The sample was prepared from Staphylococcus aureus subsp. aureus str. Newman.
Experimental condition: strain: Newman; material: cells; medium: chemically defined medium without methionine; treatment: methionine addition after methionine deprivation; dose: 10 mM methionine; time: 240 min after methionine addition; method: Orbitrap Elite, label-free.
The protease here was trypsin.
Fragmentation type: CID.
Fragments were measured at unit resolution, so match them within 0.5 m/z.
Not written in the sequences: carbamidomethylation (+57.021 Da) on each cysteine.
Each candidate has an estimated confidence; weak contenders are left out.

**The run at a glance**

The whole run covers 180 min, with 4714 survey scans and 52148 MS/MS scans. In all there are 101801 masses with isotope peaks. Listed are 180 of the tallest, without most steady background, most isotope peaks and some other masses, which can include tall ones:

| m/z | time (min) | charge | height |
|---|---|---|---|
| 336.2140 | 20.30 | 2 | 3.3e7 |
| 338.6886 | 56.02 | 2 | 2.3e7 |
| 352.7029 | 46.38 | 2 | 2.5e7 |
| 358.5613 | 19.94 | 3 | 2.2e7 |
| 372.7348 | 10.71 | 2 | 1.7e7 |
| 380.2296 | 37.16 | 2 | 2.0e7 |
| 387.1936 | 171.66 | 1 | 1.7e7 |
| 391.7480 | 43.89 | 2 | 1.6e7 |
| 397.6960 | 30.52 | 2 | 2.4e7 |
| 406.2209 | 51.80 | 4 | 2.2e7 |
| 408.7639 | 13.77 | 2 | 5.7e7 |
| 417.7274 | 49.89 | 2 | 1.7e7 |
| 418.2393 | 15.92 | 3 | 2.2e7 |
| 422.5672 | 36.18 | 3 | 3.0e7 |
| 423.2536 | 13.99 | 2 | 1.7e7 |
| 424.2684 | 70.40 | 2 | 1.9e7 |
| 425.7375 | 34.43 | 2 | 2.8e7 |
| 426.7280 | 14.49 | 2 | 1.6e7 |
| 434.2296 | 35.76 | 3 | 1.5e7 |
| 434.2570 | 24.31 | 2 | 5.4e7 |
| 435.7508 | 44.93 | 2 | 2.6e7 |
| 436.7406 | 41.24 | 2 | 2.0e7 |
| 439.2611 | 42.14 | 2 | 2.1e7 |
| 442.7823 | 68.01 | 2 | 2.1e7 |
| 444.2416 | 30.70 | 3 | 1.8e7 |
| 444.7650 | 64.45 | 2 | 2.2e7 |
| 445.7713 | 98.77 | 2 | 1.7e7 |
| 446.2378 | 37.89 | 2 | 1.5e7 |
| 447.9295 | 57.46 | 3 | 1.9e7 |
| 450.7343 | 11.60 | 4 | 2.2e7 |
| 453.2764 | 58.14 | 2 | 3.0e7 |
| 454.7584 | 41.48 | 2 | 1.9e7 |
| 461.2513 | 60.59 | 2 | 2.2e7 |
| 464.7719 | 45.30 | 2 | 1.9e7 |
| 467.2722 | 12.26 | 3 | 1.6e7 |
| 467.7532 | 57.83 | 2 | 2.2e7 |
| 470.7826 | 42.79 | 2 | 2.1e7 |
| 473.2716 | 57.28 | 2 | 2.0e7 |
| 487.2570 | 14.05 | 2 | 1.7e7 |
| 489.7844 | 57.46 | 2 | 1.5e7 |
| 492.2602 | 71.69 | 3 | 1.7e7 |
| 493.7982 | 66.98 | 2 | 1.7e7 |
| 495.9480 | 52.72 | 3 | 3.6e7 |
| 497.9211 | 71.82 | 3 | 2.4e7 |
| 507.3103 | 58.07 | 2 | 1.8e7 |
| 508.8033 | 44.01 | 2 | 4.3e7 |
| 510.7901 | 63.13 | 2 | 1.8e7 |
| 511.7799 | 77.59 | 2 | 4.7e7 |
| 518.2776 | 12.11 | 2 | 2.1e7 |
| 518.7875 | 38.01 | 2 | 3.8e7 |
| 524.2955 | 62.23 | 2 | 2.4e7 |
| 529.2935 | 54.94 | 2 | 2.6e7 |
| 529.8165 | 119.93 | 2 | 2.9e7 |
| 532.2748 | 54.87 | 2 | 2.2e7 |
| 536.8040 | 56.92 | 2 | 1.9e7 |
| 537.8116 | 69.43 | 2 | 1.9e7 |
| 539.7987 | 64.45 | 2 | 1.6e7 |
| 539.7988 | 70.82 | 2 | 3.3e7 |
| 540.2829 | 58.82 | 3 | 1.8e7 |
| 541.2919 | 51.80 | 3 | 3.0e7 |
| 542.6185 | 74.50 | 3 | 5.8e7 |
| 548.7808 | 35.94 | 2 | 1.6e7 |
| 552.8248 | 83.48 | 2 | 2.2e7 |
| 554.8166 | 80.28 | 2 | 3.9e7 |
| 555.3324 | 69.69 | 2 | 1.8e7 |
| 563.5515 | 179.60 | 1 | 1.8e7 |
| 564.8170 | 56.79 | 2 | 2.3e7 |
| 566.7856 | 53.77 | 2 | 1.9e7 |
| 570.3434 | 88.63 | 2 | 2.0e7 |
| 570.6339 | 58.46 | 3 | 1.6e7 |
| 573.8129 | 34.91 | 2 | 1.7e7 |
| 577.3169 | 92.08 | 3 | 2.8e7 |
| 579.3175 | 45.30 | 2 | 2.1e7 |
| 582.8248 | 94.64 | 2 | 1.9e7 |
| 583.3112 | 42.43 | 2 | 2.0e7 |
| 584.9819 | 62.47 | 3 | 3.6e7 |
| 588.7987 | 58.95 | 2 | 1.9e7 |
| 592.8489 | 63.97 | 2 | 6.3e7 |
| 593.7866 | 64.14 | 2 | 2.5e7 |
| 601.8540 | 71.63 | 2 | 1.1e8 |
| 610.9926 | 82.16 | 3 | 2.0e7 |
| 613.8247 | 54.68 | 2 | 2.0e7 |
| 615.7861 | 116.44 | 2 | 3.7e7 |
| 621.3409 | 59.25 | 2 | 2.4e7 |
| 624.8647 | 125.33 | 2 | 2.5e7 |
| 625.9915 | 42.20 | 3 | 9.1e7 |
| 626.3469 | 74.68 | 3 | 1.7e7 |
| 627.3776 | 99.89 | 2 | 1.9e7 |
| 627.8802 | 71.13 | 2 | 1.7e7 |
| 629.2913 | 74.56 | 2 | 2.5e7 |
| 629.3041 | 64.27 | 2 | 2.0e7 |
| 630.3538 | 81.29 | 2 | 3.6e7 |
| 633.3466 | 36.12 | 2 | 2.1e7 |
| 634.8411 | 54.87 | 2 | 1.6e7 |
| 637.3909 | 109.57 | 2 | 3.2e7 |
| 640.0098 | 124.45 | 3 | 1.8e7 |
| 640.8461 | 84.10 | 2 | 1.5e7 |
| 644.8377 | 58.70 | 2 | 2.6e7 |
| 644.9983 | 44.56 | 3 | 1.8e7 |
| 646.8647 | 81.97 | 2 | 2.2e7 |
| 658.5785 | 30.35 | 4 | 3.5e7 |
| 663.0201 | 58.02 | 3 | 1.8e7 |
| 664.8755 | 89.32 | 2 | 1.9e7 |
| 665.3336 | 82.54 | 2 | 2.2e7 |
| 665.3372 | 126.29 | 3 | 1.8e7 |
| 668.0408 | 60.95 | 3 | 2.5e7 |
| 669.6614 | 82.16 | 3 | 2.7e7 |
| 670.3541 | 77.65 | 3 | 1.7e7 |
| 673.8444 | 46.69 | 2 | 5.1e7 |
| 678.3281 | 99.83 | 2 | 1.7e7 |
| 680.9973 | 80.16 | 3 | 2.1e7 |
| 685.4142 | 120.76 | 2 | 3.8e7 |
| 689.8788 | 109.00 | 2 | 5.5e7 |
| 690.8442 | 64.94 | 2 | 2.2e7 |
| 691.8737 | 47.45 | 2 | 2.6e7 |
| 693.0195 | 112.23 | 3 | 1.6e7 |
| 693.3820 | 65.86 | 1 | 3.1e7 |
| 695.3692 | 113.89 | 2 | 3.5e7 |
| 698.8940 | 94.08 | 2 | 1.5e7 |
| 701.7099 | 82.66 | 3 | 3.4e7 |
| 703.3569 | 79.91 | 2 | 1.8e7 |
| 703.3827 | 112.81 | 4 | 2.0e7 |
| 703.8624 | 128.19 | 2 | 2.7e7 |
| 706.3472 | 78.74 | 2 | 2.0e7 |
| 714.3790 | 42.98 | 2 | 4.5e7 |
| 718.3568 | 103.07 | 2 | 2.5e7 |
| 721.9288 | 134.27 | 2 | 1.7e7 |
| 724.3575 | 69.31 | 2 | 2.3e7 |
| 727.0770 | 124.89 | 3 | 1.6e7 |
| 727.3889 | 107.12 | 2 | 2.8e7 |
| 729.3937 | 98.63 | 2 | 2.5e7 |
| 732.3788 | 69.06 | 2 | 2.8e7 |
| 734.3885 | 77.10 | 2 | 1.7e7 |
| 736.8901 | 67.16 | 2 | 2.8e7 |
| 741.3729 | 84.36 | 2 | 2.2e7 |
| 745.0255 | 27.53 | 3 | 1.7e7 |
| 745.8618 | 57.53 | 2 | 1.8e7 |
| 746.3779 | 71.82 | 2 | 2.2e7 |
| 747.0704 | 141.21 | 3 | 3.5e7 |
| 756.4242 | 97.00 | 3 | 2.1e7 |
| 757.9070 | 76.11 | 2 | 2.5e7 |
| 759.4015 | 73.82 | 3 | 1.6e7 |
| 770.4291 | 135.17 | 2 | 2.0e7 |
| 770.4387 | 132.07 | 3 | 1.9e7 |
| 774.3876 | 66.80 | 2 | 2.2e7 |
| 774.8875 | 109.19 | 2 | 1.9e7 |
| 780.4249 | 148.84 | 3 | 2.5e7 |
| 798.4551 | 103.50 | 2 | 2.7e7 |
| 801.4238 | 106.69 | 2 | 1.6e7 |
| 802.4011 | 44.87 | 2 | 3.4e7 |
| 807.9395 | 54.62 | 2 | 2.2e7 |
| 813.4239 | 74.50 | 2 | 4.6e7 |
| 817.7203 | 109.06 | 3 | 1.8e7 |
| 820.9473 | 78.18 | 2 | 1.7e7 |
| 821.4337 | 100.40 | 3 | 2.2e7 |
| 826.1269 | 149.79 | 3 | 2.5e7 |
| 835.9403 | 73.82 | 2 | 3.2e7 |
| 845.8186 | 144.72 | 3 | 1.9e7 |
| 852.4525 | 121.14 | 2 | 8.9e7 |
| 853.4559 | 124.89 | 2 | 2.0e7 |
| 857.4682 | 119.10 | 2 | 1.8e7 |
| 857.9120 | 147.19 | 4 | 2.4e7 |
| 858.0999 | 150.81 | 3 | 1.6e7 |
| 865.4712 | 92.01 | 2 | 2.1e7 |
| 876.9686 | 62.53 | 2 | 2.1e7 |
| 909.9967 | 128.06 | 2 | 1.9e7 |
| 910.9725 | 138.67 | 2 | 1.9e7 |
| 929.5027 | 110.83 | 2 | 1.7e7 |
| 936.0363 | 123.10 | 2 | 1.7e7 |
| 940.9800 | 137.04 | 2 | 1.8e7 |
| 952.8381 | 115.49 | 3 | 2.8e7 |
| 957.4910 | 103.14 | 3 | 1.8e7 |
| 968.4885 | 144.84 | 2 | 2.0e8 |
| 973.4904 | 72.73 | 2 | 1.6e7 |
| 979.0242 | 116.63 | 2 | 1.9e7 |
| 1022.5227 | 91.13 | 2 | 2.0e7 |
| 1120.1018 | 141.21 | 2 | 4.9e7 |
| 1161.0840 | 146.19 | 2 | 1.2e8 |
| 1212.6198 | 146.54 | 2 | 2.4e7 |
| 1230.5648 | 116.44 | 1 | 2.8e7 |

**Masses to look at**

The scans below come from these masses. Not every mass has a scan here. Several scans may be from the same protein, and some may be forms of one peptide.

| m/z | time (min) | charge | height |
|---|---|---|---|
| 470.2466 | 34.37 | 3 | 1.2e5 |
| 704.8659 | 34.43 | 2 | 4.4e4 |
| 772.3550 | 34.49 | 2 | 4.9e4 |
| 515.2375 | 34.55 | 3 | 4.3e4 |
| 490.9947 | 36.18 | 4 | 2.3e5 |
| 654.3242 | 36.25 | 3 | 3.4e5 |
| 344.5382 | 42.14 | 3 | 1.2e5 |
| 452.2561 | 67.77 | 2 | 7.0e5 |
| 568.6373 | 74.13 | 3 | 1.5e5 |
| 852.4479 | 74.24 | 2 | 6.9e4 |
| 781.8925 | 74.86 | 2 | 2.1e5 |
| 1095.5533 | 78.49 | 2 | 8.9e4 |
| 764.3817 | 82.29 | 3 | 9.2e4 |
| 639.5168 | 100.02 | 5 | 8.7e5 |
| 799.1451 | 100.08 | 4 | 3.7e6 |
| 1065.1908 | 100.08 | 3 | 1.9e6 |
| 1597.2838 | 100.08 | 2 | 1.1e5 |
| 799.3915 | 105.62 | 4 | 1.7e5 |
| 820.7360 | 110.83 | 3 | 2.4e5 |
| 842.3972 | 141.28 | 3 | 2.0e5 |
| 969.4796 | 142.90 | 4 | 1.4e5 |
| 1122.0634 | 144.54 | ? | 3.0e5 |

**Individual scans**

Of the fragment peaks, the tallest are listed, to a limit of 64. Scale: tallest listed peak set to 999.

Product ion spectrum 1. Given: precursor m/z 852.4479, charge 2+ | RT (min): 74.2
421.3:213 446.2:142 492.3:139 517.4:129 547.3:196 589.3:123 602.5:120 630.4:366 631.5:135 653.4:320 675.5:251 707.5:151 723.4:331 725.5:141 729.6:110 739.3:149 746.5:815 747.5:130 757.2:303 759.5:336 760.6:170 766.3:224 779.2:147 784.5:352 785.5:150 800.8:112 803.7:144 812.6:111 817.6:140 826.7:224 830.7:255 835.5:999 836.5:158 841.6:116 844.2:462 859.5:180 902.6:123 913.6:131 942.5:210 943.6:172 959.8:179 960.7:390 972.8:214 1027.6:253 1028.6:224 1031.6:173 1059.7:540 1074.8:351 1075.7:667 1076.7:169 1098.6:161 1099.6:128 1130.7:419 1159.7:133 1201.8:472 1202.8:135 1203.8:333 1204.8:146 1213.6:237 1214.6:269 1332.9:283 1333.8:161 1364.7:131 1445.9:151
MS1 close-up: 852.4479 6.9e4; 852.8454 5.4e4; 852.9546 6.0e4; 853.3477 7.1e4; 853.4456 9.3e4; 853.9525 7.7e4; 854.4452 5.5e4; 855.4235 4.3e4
Interpreted peaks:
- y(6) or b(5), 630.4
- y(10), 1074.8
- y(7), 759.5
- y(9), 959.8
- y(7) isotope, 760.6
- y(5), 517.4
- y(8)-17, 841.6
Best candidate: MQIEKDTVEIVSGVR
How sure: favoured, 65%
Also possible: QSREKQGMTLAELGR (outside chance, 10%); none of these (outside chance, 25%)
From: Chorismate synthase (aroC, A6QH17), if the peptide is right

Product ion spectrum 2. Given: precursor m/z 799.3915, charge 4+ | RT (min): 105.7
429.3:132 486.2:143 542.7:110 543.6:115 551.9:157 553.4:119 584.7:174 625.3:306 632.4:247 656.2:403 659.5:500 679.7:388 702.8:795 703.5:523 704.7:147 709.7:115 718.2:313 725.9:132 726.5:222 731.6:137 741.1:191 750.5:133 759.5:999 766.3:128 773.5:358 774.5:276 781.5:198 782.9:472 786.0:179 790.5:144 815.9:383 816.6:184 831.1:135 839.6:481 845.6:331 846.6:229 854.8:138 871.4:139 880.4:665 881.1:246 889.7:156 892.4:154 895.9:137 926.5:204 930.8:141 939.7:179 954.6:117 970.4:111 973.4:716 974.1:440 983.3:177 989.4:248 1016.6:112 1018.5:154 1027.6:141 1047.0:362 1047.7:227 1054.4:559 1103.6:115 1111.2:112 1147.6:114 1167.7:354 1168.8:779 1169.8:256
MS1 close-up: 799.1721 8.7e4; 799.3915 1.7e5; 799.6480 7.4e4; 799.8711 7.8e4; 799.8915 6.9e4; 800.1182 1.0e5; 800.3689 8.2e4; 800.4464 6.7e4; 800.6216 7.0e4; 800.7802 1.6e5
Interpreted peaks: none
Best candidate: no reliable match

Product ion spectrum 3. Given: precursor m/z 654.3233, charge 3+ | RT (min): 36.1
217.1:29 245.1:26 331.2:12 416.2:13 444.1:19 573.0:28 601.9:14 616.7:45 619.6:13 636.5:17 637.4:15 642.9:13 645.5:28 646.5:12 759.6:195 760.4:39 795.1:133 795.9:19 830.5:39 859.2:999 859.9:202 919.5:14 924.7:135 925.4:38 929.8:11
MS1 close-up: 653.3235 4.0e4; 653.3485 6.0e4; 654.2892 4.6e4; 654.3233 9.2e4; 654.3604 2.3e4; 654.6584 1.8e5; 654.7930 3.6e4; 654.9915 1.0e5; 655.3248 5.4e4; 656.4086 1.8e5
Interpreted peaks:
- y(15)^2, 859.2
- y(12)^2, 759.6
- y(16)^2, 924.7
- y(13)^2, 795.1
- y(16)^3, 616.7
- y(14)^2, 830.5
- a(2), 217.1
- y(10)-18^2, 645.5
- y(15)^3, 573.0
- b(2), 245.1
Best candidate: IMGAAPISEEERENMKR
How sure: probable, 90%
From: Chorismate synthase (aroC, A6QH17)

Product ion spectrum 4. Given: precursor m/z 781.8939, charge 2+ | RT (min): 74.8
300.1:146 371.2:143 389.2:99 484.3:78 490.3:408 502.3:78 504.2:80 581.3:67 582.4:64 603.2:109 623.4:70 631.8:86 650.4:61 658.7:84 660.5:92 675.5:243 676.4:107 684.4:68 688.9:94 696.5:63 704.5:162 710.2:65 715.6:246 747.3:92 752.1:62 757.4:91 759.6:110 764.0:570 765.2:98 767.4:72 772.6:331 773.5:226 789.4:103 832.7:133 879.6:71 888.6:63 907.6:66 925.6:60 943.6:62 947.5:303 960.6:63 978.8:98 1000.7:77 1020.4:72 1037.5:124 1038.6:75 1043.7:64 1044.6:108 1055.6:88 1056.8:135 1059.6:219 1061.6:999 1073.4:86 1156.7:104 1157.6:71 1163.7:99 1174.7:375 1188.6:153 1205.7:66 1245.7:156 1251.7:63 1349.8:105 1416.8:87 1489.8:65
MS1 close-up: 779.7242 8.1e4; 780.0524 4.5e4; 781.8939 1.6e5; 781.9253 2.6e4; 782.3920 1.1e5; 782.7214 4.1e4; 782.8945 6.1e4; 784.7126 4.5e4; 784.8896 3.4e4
Interpreted peaks:
- y(9), 1061.6
- y(4), 490.3
- y(10), 1174.7
- precursor-18^2, 772.6
- y(8), 947.5
- y(6), 704.5
- y(11), 1245.7
- b(3)-18, 300.1
- b(4)-18, 371.2
- y(7), 832.7
- y(9)-17, 1044.6
- y(10)-18, 1156.7
- b(4) or y(3), 389.2
- y(12)^2, 688.9
- b(13) or y(13)-17, 1416.8
- b(10), 1073.4
- b(5), 502.3
- b(5)-18, 484.3
- y(11)^2, 623.4
- y(9)-18, 1043.7
- b(9), 960.6
- b(9)-17, 943.6
Best candidate: EGMALNDQTITIEK
How sure: secure, 99%
From: Protein GlcT (glcT, A6QGR0)

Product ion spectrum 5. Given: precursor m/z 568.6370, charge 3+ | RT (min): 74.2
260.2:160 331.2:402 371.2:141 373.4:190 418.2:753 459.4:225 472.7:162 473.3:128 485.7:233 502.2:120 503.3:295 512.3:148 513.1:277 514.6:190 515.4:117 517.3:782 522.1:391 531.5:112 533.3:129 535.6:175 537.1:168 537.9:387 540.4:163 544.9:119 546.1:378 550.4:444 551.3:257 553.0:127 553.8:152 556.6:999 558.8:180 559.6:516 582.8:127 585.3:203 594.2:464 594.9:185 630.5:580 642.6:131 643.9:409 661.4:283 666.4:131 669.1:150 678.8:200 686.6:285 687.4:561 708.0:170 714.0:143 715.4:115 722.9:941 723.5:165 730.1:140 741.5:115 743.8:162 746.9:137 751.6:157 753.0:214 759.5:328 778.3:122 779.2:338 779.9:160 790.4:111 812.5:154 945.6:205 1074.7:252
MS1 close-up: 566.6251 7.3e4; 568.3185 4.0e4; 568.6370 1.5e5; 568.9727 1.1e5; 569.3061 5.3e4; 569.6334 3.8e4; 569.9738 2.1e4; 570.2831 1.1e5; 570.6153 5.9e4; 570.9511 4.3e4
Interpreted peaks:
- y(13)^2, 722.9
- y(5), 517.3
- y(4), 418.2
- y(6), 630.5
- b(12)^2, 687.4
- b(10)^2, 594.2
- b(11)^2, 643.9
- y(3), 331.2
- y(10)^2 or b(9)^2, 537.9
- y(7), 759.5
- y(10) or b(9), 1074.7
- b(8), 945.6
- b(3) or b(6)^2, 373.4
- b(2), 260.2
- y(12)^2, 666.4
- b(8)^2, 473.3
- b(4), 502.2
Best candidate: MQIEKDTVEIVSGVR
How sure: secure, 99%
From: Chorismate synthase (aroC, A6QH17)

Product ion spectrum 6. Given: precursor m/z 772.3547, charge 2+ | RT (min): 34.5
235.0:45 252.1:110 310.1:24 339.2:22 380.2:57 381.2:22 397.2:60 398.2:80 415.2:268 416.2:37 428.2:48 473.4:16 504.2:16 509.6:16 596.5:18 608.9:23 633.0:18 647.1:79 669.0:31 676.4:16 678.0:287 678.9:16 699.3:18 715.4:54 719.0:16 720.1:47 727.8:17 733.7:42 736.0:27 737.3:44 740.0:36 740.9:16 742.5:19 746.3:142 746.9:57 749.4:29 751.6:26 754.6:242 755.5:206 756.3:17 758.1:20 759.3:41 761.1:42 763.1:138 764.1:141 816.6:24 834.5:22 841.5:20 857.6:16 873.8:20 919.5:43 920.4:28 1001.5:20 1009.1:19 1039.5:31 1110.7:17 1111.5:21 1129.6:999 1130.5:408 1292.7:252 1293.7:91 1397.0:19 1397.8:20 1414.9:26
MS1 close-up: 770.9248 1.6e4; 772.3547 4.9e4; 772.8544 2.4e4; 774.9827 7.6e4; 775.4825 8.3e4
Interpreted peaks:
- y(9), 1129.6
- y(9) isotope, 1130.5
- b(3), 415.2
- y(10), 1292.7
- precursor-18^2, 763.1
- b(2), 252.1
- y(10) isotope, 1293.7
- b(3)-17, 398.2
- b(3)-18, 397.2
- y(6)^2, 380.2
- y(11)^2, 715.4
- b(2)-17, 235.0
- y(7), 919.5
- y(6), 759.3
- b(3) isotope, 416.2
- y(2), 310.1
- y(3), 381.2
- y(9)-18, 1111.5
Best candidate: NHYPICYNTAYK
How sure: secure, 99%
From: Protein GlcT (glcT, A6QGR0)

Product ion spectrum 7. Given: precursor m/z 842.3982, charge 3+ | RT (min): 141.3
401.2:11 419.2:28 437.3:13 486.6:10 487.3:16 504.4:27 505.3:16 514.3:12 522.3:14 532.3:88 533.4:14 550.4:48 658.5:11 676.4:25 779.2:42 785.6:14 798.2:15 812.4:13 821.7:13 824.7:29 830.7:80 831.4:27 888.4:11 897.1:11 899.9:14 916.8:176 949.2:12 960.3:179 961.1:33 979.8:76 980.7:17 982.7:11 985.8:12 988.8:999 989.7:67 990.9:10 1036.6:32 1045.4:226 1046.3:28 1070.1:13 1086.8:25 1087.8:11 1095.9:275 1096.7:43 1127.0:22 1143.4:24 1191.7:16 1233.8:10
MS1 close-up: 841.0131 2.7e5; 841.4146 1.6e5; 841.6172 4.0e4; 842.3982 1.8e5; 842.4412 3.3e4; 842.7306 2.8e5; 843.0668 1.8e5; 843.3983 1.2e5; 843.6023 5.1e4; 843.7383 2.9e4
Interpreted peaks:
- y(17)^2, 988.8
- y(19)^2, 1095.9
- y(18)^2, 1045.4
- y(16)^2, 960.3
- y(15)^2, 916.8
- b(5)-18, 532.3
- b(5), 550.4
- b(4)-18, 419.2
- b(7)-18, 676.4
- b(5)-18 isotope, 533.4
Best candidate: N[+0.9840]GYTLGSPITMVVTNDDFTHWR
How sure: probable, 85%
Also possible: none of these (outside chance, 15%)
From: Chorismate synthase (aroC, A6QH17)

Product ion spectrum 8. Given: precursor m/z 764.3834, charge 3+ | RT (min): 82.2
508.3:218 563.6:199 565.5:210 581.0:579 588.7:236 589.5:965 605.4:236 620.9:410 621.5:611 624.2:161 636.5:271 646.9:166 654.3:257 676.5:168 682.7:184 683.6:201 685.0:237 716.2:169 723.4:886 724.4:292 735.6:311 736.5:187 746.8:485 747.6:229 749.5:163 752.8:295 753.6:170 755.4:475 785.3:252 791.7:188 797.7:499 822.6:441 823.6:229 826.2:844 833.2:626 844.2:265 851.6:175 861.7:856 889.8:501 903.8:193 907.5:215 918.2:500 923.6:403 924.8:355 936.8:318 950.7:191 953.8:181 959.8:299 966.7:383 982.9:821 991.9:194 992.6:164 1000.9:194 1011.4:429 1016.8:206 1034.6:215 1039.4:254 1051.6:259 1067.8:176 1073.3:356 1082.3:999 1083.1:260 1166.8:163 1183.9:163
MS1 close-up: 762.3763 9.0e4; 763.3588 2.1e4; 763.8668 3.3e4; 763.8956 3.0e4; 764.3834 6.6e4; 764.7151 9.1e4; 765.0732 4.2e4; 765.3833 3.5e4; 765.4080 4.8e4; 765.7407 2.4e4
Interpreted peaks:
- y(18)^2, 1082.3
- y(6), 723.4
- y(7), 822.6
- b(10)^2, 620.9
- y(8), 923.6
- b(18)^2, 1073.3
- y(16)^2, 936.8
- b(12)^2, 735.6
- b(16)^2, 959.8
- y(6) isotope, 724.4
- y(5), 636.5
- y(14)^2, 844.2
- y(9), 1051.6
- b(13)^2, 785.3
- b(11)^2, 685.0
- b(5), 605.4
- y(7) isotope, 823.6
- b(17)^2, 1016.8
- b(9)^2, 563.6
- y(17)^2, 1000.9
- y(10), 1166.8
Best candidate: KYQGKPFEFDQTVSFDNLK
How sure: secure, 99%
From: Uncharacterized protein (NWMN_0990, A0A0H3K812)

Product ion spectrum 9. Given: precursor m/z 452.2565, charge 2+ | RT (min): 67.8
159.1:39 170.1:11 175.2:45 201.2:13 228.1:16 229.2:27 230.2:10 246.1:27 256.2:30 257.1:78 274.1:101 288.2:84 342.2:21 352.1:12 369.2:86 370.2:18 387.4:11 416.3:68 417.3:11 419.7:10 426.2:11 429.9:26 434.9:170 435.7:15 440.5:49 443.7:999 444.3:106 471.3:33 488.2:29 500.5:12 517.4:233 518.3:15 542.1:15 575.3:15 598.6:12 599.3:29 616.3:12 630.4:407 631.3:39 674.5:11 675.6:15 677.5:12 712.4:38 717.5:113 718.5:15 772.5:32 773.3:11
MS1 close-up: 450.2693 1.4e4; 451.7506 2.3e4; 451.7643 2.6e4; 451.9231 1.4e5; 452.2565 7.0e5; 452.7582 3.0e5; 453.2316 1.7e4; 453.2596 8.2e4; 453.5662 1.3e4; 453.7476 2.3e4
Interpreted peaks:
- precursor-18^2, 443.7
- y(5), 630.4
- y(4), 517.4
- y(6), 717.5
- b(2), 274.1
- b(3)-18, 369.2
- y(2), 288.2
- b(2)-17, 257.1
- y(3), 416.3
- y(1), 175.2
- y(5) isotope, 631.3
- b(6)-17, 712.4
- b(2)-18, 256.2
- b(5)-17, 599.3
- b(4), 488.2
- a(2), 246.1
- b(3)-18 isotope, 370.2
- y(6) isotope, 718.5
- y(4) isotope, 518.3
- y(3) isotope, 417.3
Best candidate: WSITQLR
How sure: favoured, 65%
Also possible: WSITQIR (outside chance, 35%)
From: Uncharacterized protein (NWMN_0990, A0A0H3K812)

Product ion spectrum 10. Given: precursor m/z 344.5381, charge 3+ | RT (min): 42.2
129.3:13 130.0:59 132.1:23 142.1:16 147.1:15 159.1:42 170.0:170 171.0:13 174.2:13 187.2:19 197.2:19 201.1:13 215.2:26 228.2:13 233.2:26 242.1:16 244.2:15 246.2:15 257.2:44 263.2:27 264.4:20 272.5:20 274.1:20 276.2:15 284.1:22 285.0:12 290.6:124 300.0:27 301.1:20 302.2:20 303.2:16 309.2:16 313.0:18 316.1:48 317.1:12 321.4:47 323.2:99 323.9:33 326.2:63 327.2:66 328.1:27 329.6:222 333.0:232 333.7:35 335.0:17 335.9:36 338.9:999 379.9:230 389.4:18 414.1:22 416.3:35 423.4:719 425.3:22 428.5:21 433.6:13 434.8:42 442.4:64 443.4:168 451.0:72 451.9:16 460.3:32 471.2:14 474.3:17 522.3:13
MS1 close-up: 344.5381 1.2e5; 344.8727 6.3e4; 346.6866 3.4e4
Interpreted peaks:
- precursor-18^3, 338.9
- y(7)^2, 423.4
- y(6)^2, 379.9
- b(7)^2, 443.4
- y(5)^2, 323.2
- y(3), 416.3
- b(2), 274.1
Best candidate: WSITQLRK
How sure: favoured, 65%
Also possible: WSITQIRK (outside chance, 35%)
From: Uncharacterized protein (NWMN_0990, A0A0H3K812)

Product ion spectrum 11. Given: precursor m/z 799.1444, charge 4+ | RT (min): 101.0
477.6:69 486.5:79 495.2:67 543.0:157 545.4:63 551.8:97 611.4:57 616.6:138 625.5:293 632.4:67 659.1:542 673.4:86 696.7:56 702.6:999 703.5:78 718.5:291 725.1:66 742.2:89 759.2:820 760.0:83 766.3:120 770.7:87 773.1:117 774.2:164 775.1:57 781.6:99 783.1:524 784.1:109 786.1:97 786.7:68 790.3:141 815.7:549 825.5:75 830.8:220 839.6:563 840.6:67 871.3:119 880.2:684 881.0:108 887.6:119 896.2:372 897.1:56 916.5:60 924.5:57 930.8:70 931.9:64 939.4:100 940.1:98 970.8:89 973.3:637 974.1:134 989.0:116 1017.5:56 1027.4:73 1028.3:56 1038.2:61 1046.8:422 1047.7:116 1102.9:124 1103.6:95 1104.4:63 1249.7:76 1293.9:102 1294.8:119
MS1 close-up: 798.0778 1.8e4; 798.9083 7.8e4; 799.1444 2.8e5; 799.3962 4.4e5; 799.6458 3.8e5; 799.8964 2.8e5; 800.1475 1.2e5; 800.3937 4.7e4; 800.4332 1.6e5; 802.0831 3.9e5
Interpreted peaks:
- y(13)^2, 702.6
- y(14)^2, 759.2
- y(16)^2, 880.2
- y(17)^2, 973.3
- y(15)^2, 815.7
- y(12)^2 or b(18)^3, 659.1
- y(18)^2, 1046.8
- y(19)^2, 1102.9
- y(27)^3, 989.0
- b(17)^2, 939.4
Best candidate: NNGGGHLNHSLFWELLSPNSEEKGTVVEK isolated at M+1
How sure: probable, 90%
From: Superoxide dismutase [Mn/Fe] 1 (sodA, P0A0J1)

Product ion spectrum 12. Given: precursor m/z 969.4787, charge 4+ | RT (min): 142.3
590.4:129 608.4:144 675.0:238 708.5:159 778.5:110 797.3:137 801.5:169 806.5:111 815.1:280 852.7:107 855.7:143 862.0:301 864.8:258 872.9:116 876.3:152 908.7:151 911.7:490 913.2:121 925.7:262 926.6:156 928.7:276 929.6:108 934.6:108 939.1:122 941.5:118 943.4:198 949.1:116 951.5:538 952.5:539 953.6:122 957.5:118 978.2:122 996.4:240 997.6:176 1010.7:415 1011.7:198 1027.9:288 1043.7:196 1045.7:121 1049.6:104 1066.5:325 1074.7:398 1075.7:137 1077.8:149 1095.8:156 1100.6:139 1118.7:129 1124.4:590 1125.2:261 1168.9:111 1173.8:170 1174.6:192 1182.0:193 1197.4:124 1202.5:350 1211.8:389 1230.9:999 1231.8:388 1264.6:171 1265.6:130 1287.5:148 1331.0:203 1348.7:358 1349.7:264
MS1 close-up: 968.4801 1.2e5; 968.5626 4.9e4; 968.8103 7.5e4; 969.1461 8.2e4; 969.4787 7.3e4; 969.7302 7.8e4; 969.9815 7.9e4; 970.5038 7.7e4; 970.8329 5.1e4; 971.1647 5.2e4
Interpreted peaks:
- y(23)^2, 1230.9
- y(20)^2, 1124.4
- y(16)^2, 911.7
- y(18)^2, 1010.7
- y(19)^2, 1074.7
- y(12), 1348.7
- y(22)^2, 1202.5
- y(15)^2, 862.0
- b(20)^2, 1027.9
- b(18)^2, 928.7
- y(12) isotope, 1349.7
- y(8), 996.4
- y(12)^2, 675.0
- y(25)^2, 1331.0
- b(9), 1043.7
- y(8) isotope, 997.6
- y(21)^2 or y(33)^3, 1173.8
- b(13)^2, 708.5
- y(24)^2, 1287.5
- b(11)^2, 608.4
- b(10), 1100.6
- y(4), 590.4
- b(11)-18, 1197.4
- b(19)^2, 978.2
Best candidate: DKIDEAKNEGDSIGGVVQVVVENMPVGVGSYVHYDR
How sure: secure, 99%
From: Chorismate synthase (aroC, A6QH17)

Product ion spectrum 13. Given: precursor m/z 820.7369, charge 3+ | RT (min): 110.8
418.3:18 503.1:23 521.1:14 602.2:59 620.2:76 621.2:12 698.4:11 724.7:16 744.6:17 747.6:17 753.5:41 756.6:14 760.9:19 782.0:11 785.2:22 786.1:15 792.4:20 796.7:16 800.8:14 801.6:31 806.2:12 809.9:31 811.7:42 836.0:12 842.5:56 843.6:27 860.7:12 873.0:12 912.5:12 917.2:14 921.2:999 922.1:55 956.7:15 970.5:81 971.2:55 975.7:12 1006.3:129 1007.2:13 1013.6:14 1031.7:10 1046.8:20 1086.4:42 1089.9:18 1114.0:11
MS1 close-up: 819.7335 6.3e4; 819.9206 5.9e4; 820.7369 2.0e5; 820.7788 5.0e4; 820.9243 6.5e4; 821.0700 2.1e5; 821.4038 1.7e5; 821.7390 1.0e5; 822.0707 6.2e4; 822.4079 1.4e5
Interpreted peaks:
- y(17)^2, 921.2
- y(19)^2, 1006.3
- y(18)^2, 970.5
- b(6), 620.2
- b(6)-18, 602.2
- b(16)^2, 842.5
- y(20)^2, 1086.4
- y(21)^3, 753.5
- y(14)^2, 801.6
- b(5)-18, 503.1
- b(6) isotope, 621.2
Best candidate: SDSCAVPAASIVCEHVVAFEIAK
How sure: probable, 90%
From: Chorismate synthase (aroC, A6QH17)

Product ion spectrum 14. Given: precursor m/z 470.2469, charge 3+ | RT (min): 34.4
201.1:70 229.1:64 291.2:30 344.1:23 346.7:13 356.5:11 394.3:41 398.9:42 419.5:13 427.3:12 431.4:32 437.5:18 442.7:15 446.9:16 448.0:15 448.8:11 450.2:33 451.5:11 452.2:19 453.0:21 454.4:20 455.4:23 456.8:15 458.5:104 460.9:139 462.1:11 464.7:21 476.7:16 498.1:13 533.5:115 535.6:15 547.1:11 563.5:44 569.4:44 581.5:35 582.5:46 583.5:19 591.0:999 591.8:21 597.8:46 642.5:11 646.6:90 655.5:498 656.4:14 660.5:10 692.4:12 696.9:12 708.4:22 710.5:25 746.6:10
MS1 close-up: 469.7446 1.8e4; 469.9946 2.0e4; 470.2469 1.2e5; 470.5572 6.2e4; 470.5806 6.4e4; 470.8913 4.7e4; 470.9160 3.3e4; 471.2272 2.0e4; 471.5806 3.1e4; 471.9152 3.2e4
Interpreted peaks:
- y(9)^2, 591.0
- y(10)^2, 655.5
- y(8)^2, 533.5
- y(10)-18^2, 646.6
- a(2), 201.1
- b(2), 229.1
- y(4), 581.5
- y(3), 450.2
- y(4)^2, 291.2
- y(5), 710.5
- b(3), 344.1
Best candidate: VEDINKEMFKR
How sure: secure, 99%
From: Chorismate synthase (aroC, A6QH17)

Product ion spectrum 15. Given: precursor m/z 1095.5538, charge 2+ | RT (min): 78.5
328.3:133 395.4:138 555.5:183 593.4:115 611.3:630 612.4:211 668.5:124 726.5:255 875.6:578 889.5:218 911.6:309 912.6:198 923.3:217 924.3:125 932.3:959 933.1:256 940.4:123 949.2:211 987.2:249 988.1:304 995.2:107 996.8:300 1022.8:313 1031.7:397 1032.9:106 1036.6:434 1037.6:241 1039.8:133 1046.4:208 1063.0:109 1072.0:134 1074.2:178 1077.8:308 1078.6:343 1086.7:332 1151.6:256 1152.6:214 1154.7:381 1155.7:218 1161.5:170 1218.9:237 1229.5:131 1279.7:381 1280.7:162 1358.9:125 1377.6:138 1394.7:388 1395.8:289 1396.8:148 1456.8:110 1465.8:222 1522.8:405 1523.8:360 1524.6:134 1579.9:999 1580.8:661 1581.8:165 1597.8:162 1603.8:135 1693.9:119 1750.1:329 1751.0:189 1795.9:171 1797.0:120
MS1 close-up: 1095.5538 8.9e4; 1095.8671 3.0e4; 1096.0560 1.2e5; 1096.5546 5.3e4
Interpreted peaks:
- b(14), 1579.9
- y(16)^2, 932.3
- b(14) isotope, 1580.8
- y(5), 611.3
- y(15)^2, 875.6
- y(8), 1036.6
- y(12), 1522.8
- y(11), 1394.7
- b(11), 1154.7
- y(10), 1279.7
- y(12) isotope, 1523.8
- precursor-18^2, 1086.7
- y(15), 1750.1
- b(18)^2, 1022.8
- b(9), 911.6
- y(17)^2, 996.8
- y(11) isotope, 1395.8
- y(9), 1151.6
- y(6), 726.5
- y(8) isotope, 1037.6
- b(11) isotope, 1155.7
- y(7), 889.5
- y(9) isotope, 1152.6
- b(17)^2, 949.2
- y(5) isotope, 612.4
- y(18)^2, 1046.4
- b(9) isotope, 912.6
- y(15) isotope, 1751.0
- b(6), 555.5
- b(16), 1795.9
- y(10) isotope, 1280.7
- y(11)-17, 1377.6
- y(3), 395.4
- b(3), 328.3
- b(10), 1039.8
- b(7), 668.5
- b(16) isotope, 1797.0
- y(5)-18, 593.4
Best candidate: VVEIGGIKDKDFYDSETFK
How sure: secure, 99%
From: Chorismate synthase (aroC, A6QH17)

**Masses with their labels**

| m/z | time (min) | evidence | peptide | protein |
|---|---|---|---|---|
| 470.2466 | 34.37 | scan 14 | VEDINKEMFKR | aroC |
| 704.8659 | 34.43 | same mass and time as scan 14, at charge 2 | VEDINKEMFKR | aroC |
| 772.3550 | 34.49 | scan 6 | NHYPICYNTAYK | glcT |
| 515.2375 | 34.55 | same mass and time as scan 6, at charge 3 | NHYPICYNTAYK | glcT |
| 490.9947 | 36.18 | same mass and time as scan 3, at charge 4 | IMGAAPISEEERENMKR | aroC |
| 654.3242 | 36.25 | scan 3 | IMGAAPISEEERENMKR | aroC |
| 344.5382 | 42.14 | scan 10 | WSITQLRK (I or L uncertain) | Uncharacterized protein (A0A0H3K812) |
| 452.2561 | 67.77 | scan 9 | WSITQLR (I or L uncertain) | Uncharacterized protein (A0A0H3K812) |
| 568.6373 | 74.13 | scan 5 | MQIEKDTVEIVSGVR | aroC |
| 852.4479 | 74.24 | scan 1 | MQIEKDTVEIVSGVR (uncertain) | aroC, if the peptide is right |
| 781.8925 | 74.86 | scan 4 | EGMALNDQTITIEK | glcT |
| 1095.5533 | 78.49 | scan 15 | VVEIGGIKDKDFYDSETFK | aroC |
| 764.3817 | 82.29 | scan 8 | KYQGKPFEFDQTVSFDNLK | Uncharacterized protein (A0A0H3K812) |
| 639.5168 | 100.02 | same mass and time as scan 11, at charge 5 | NNGGGHLNHSLFWELLSPNSEEKGTVVEK isolated at M+1 | sodA |
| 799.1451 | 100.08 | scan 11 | NNGGGHLNHSLFWELLSPNSEEKGTVVEK isolated at M+1 | sodA |
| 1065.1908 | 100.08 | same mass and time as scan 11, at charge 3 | NNGGGHLNHSLFWELLSPNSEEKGTVVEK isolated at M+1 | sodA |
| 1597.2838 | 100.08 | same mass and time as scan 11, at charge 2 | NNGGGHLNHSLFWELLSPNSEEKGTVVEK isolated at M+1 | sodA |
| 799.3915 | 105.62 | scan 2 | unknown | - |
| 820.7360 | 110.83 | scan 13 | SDSCAVPAASIVCEHVVAFEIAK | aroC |
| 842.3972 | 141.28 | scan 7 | N[+0.9840]GYTLGSPITMVVTNDDFTHWR | aroC |
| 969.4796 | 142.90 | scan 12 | DKIDEAKNEGDSIGGVVQVVVENMPVGVGSYVHYDR | aroC |
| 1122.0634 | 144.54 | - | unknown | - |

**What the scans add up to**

- Scans 3, 5, 7, 12, 13, 14 and 15: 7 peptides of Chorismate synthase (aroC, A6QH17). These scans cover residues 29-39, 49-85, 87-103, 163-181, 202-237 and 338-360 of its 388 residues. Scan 1 may belong here too.
- Scans 4 and 6: 2 peptides of Protein GlcT (glcT, A6QGR0). These scans cover residues 37-50 and 237-248 of its 283 residues.
- Scans 8, 9 and 10: 3 peptides of Uncharacterized protein (NWMN_0990, A0A0H3K812). These scans cover residues 3-28 of its 185 residues.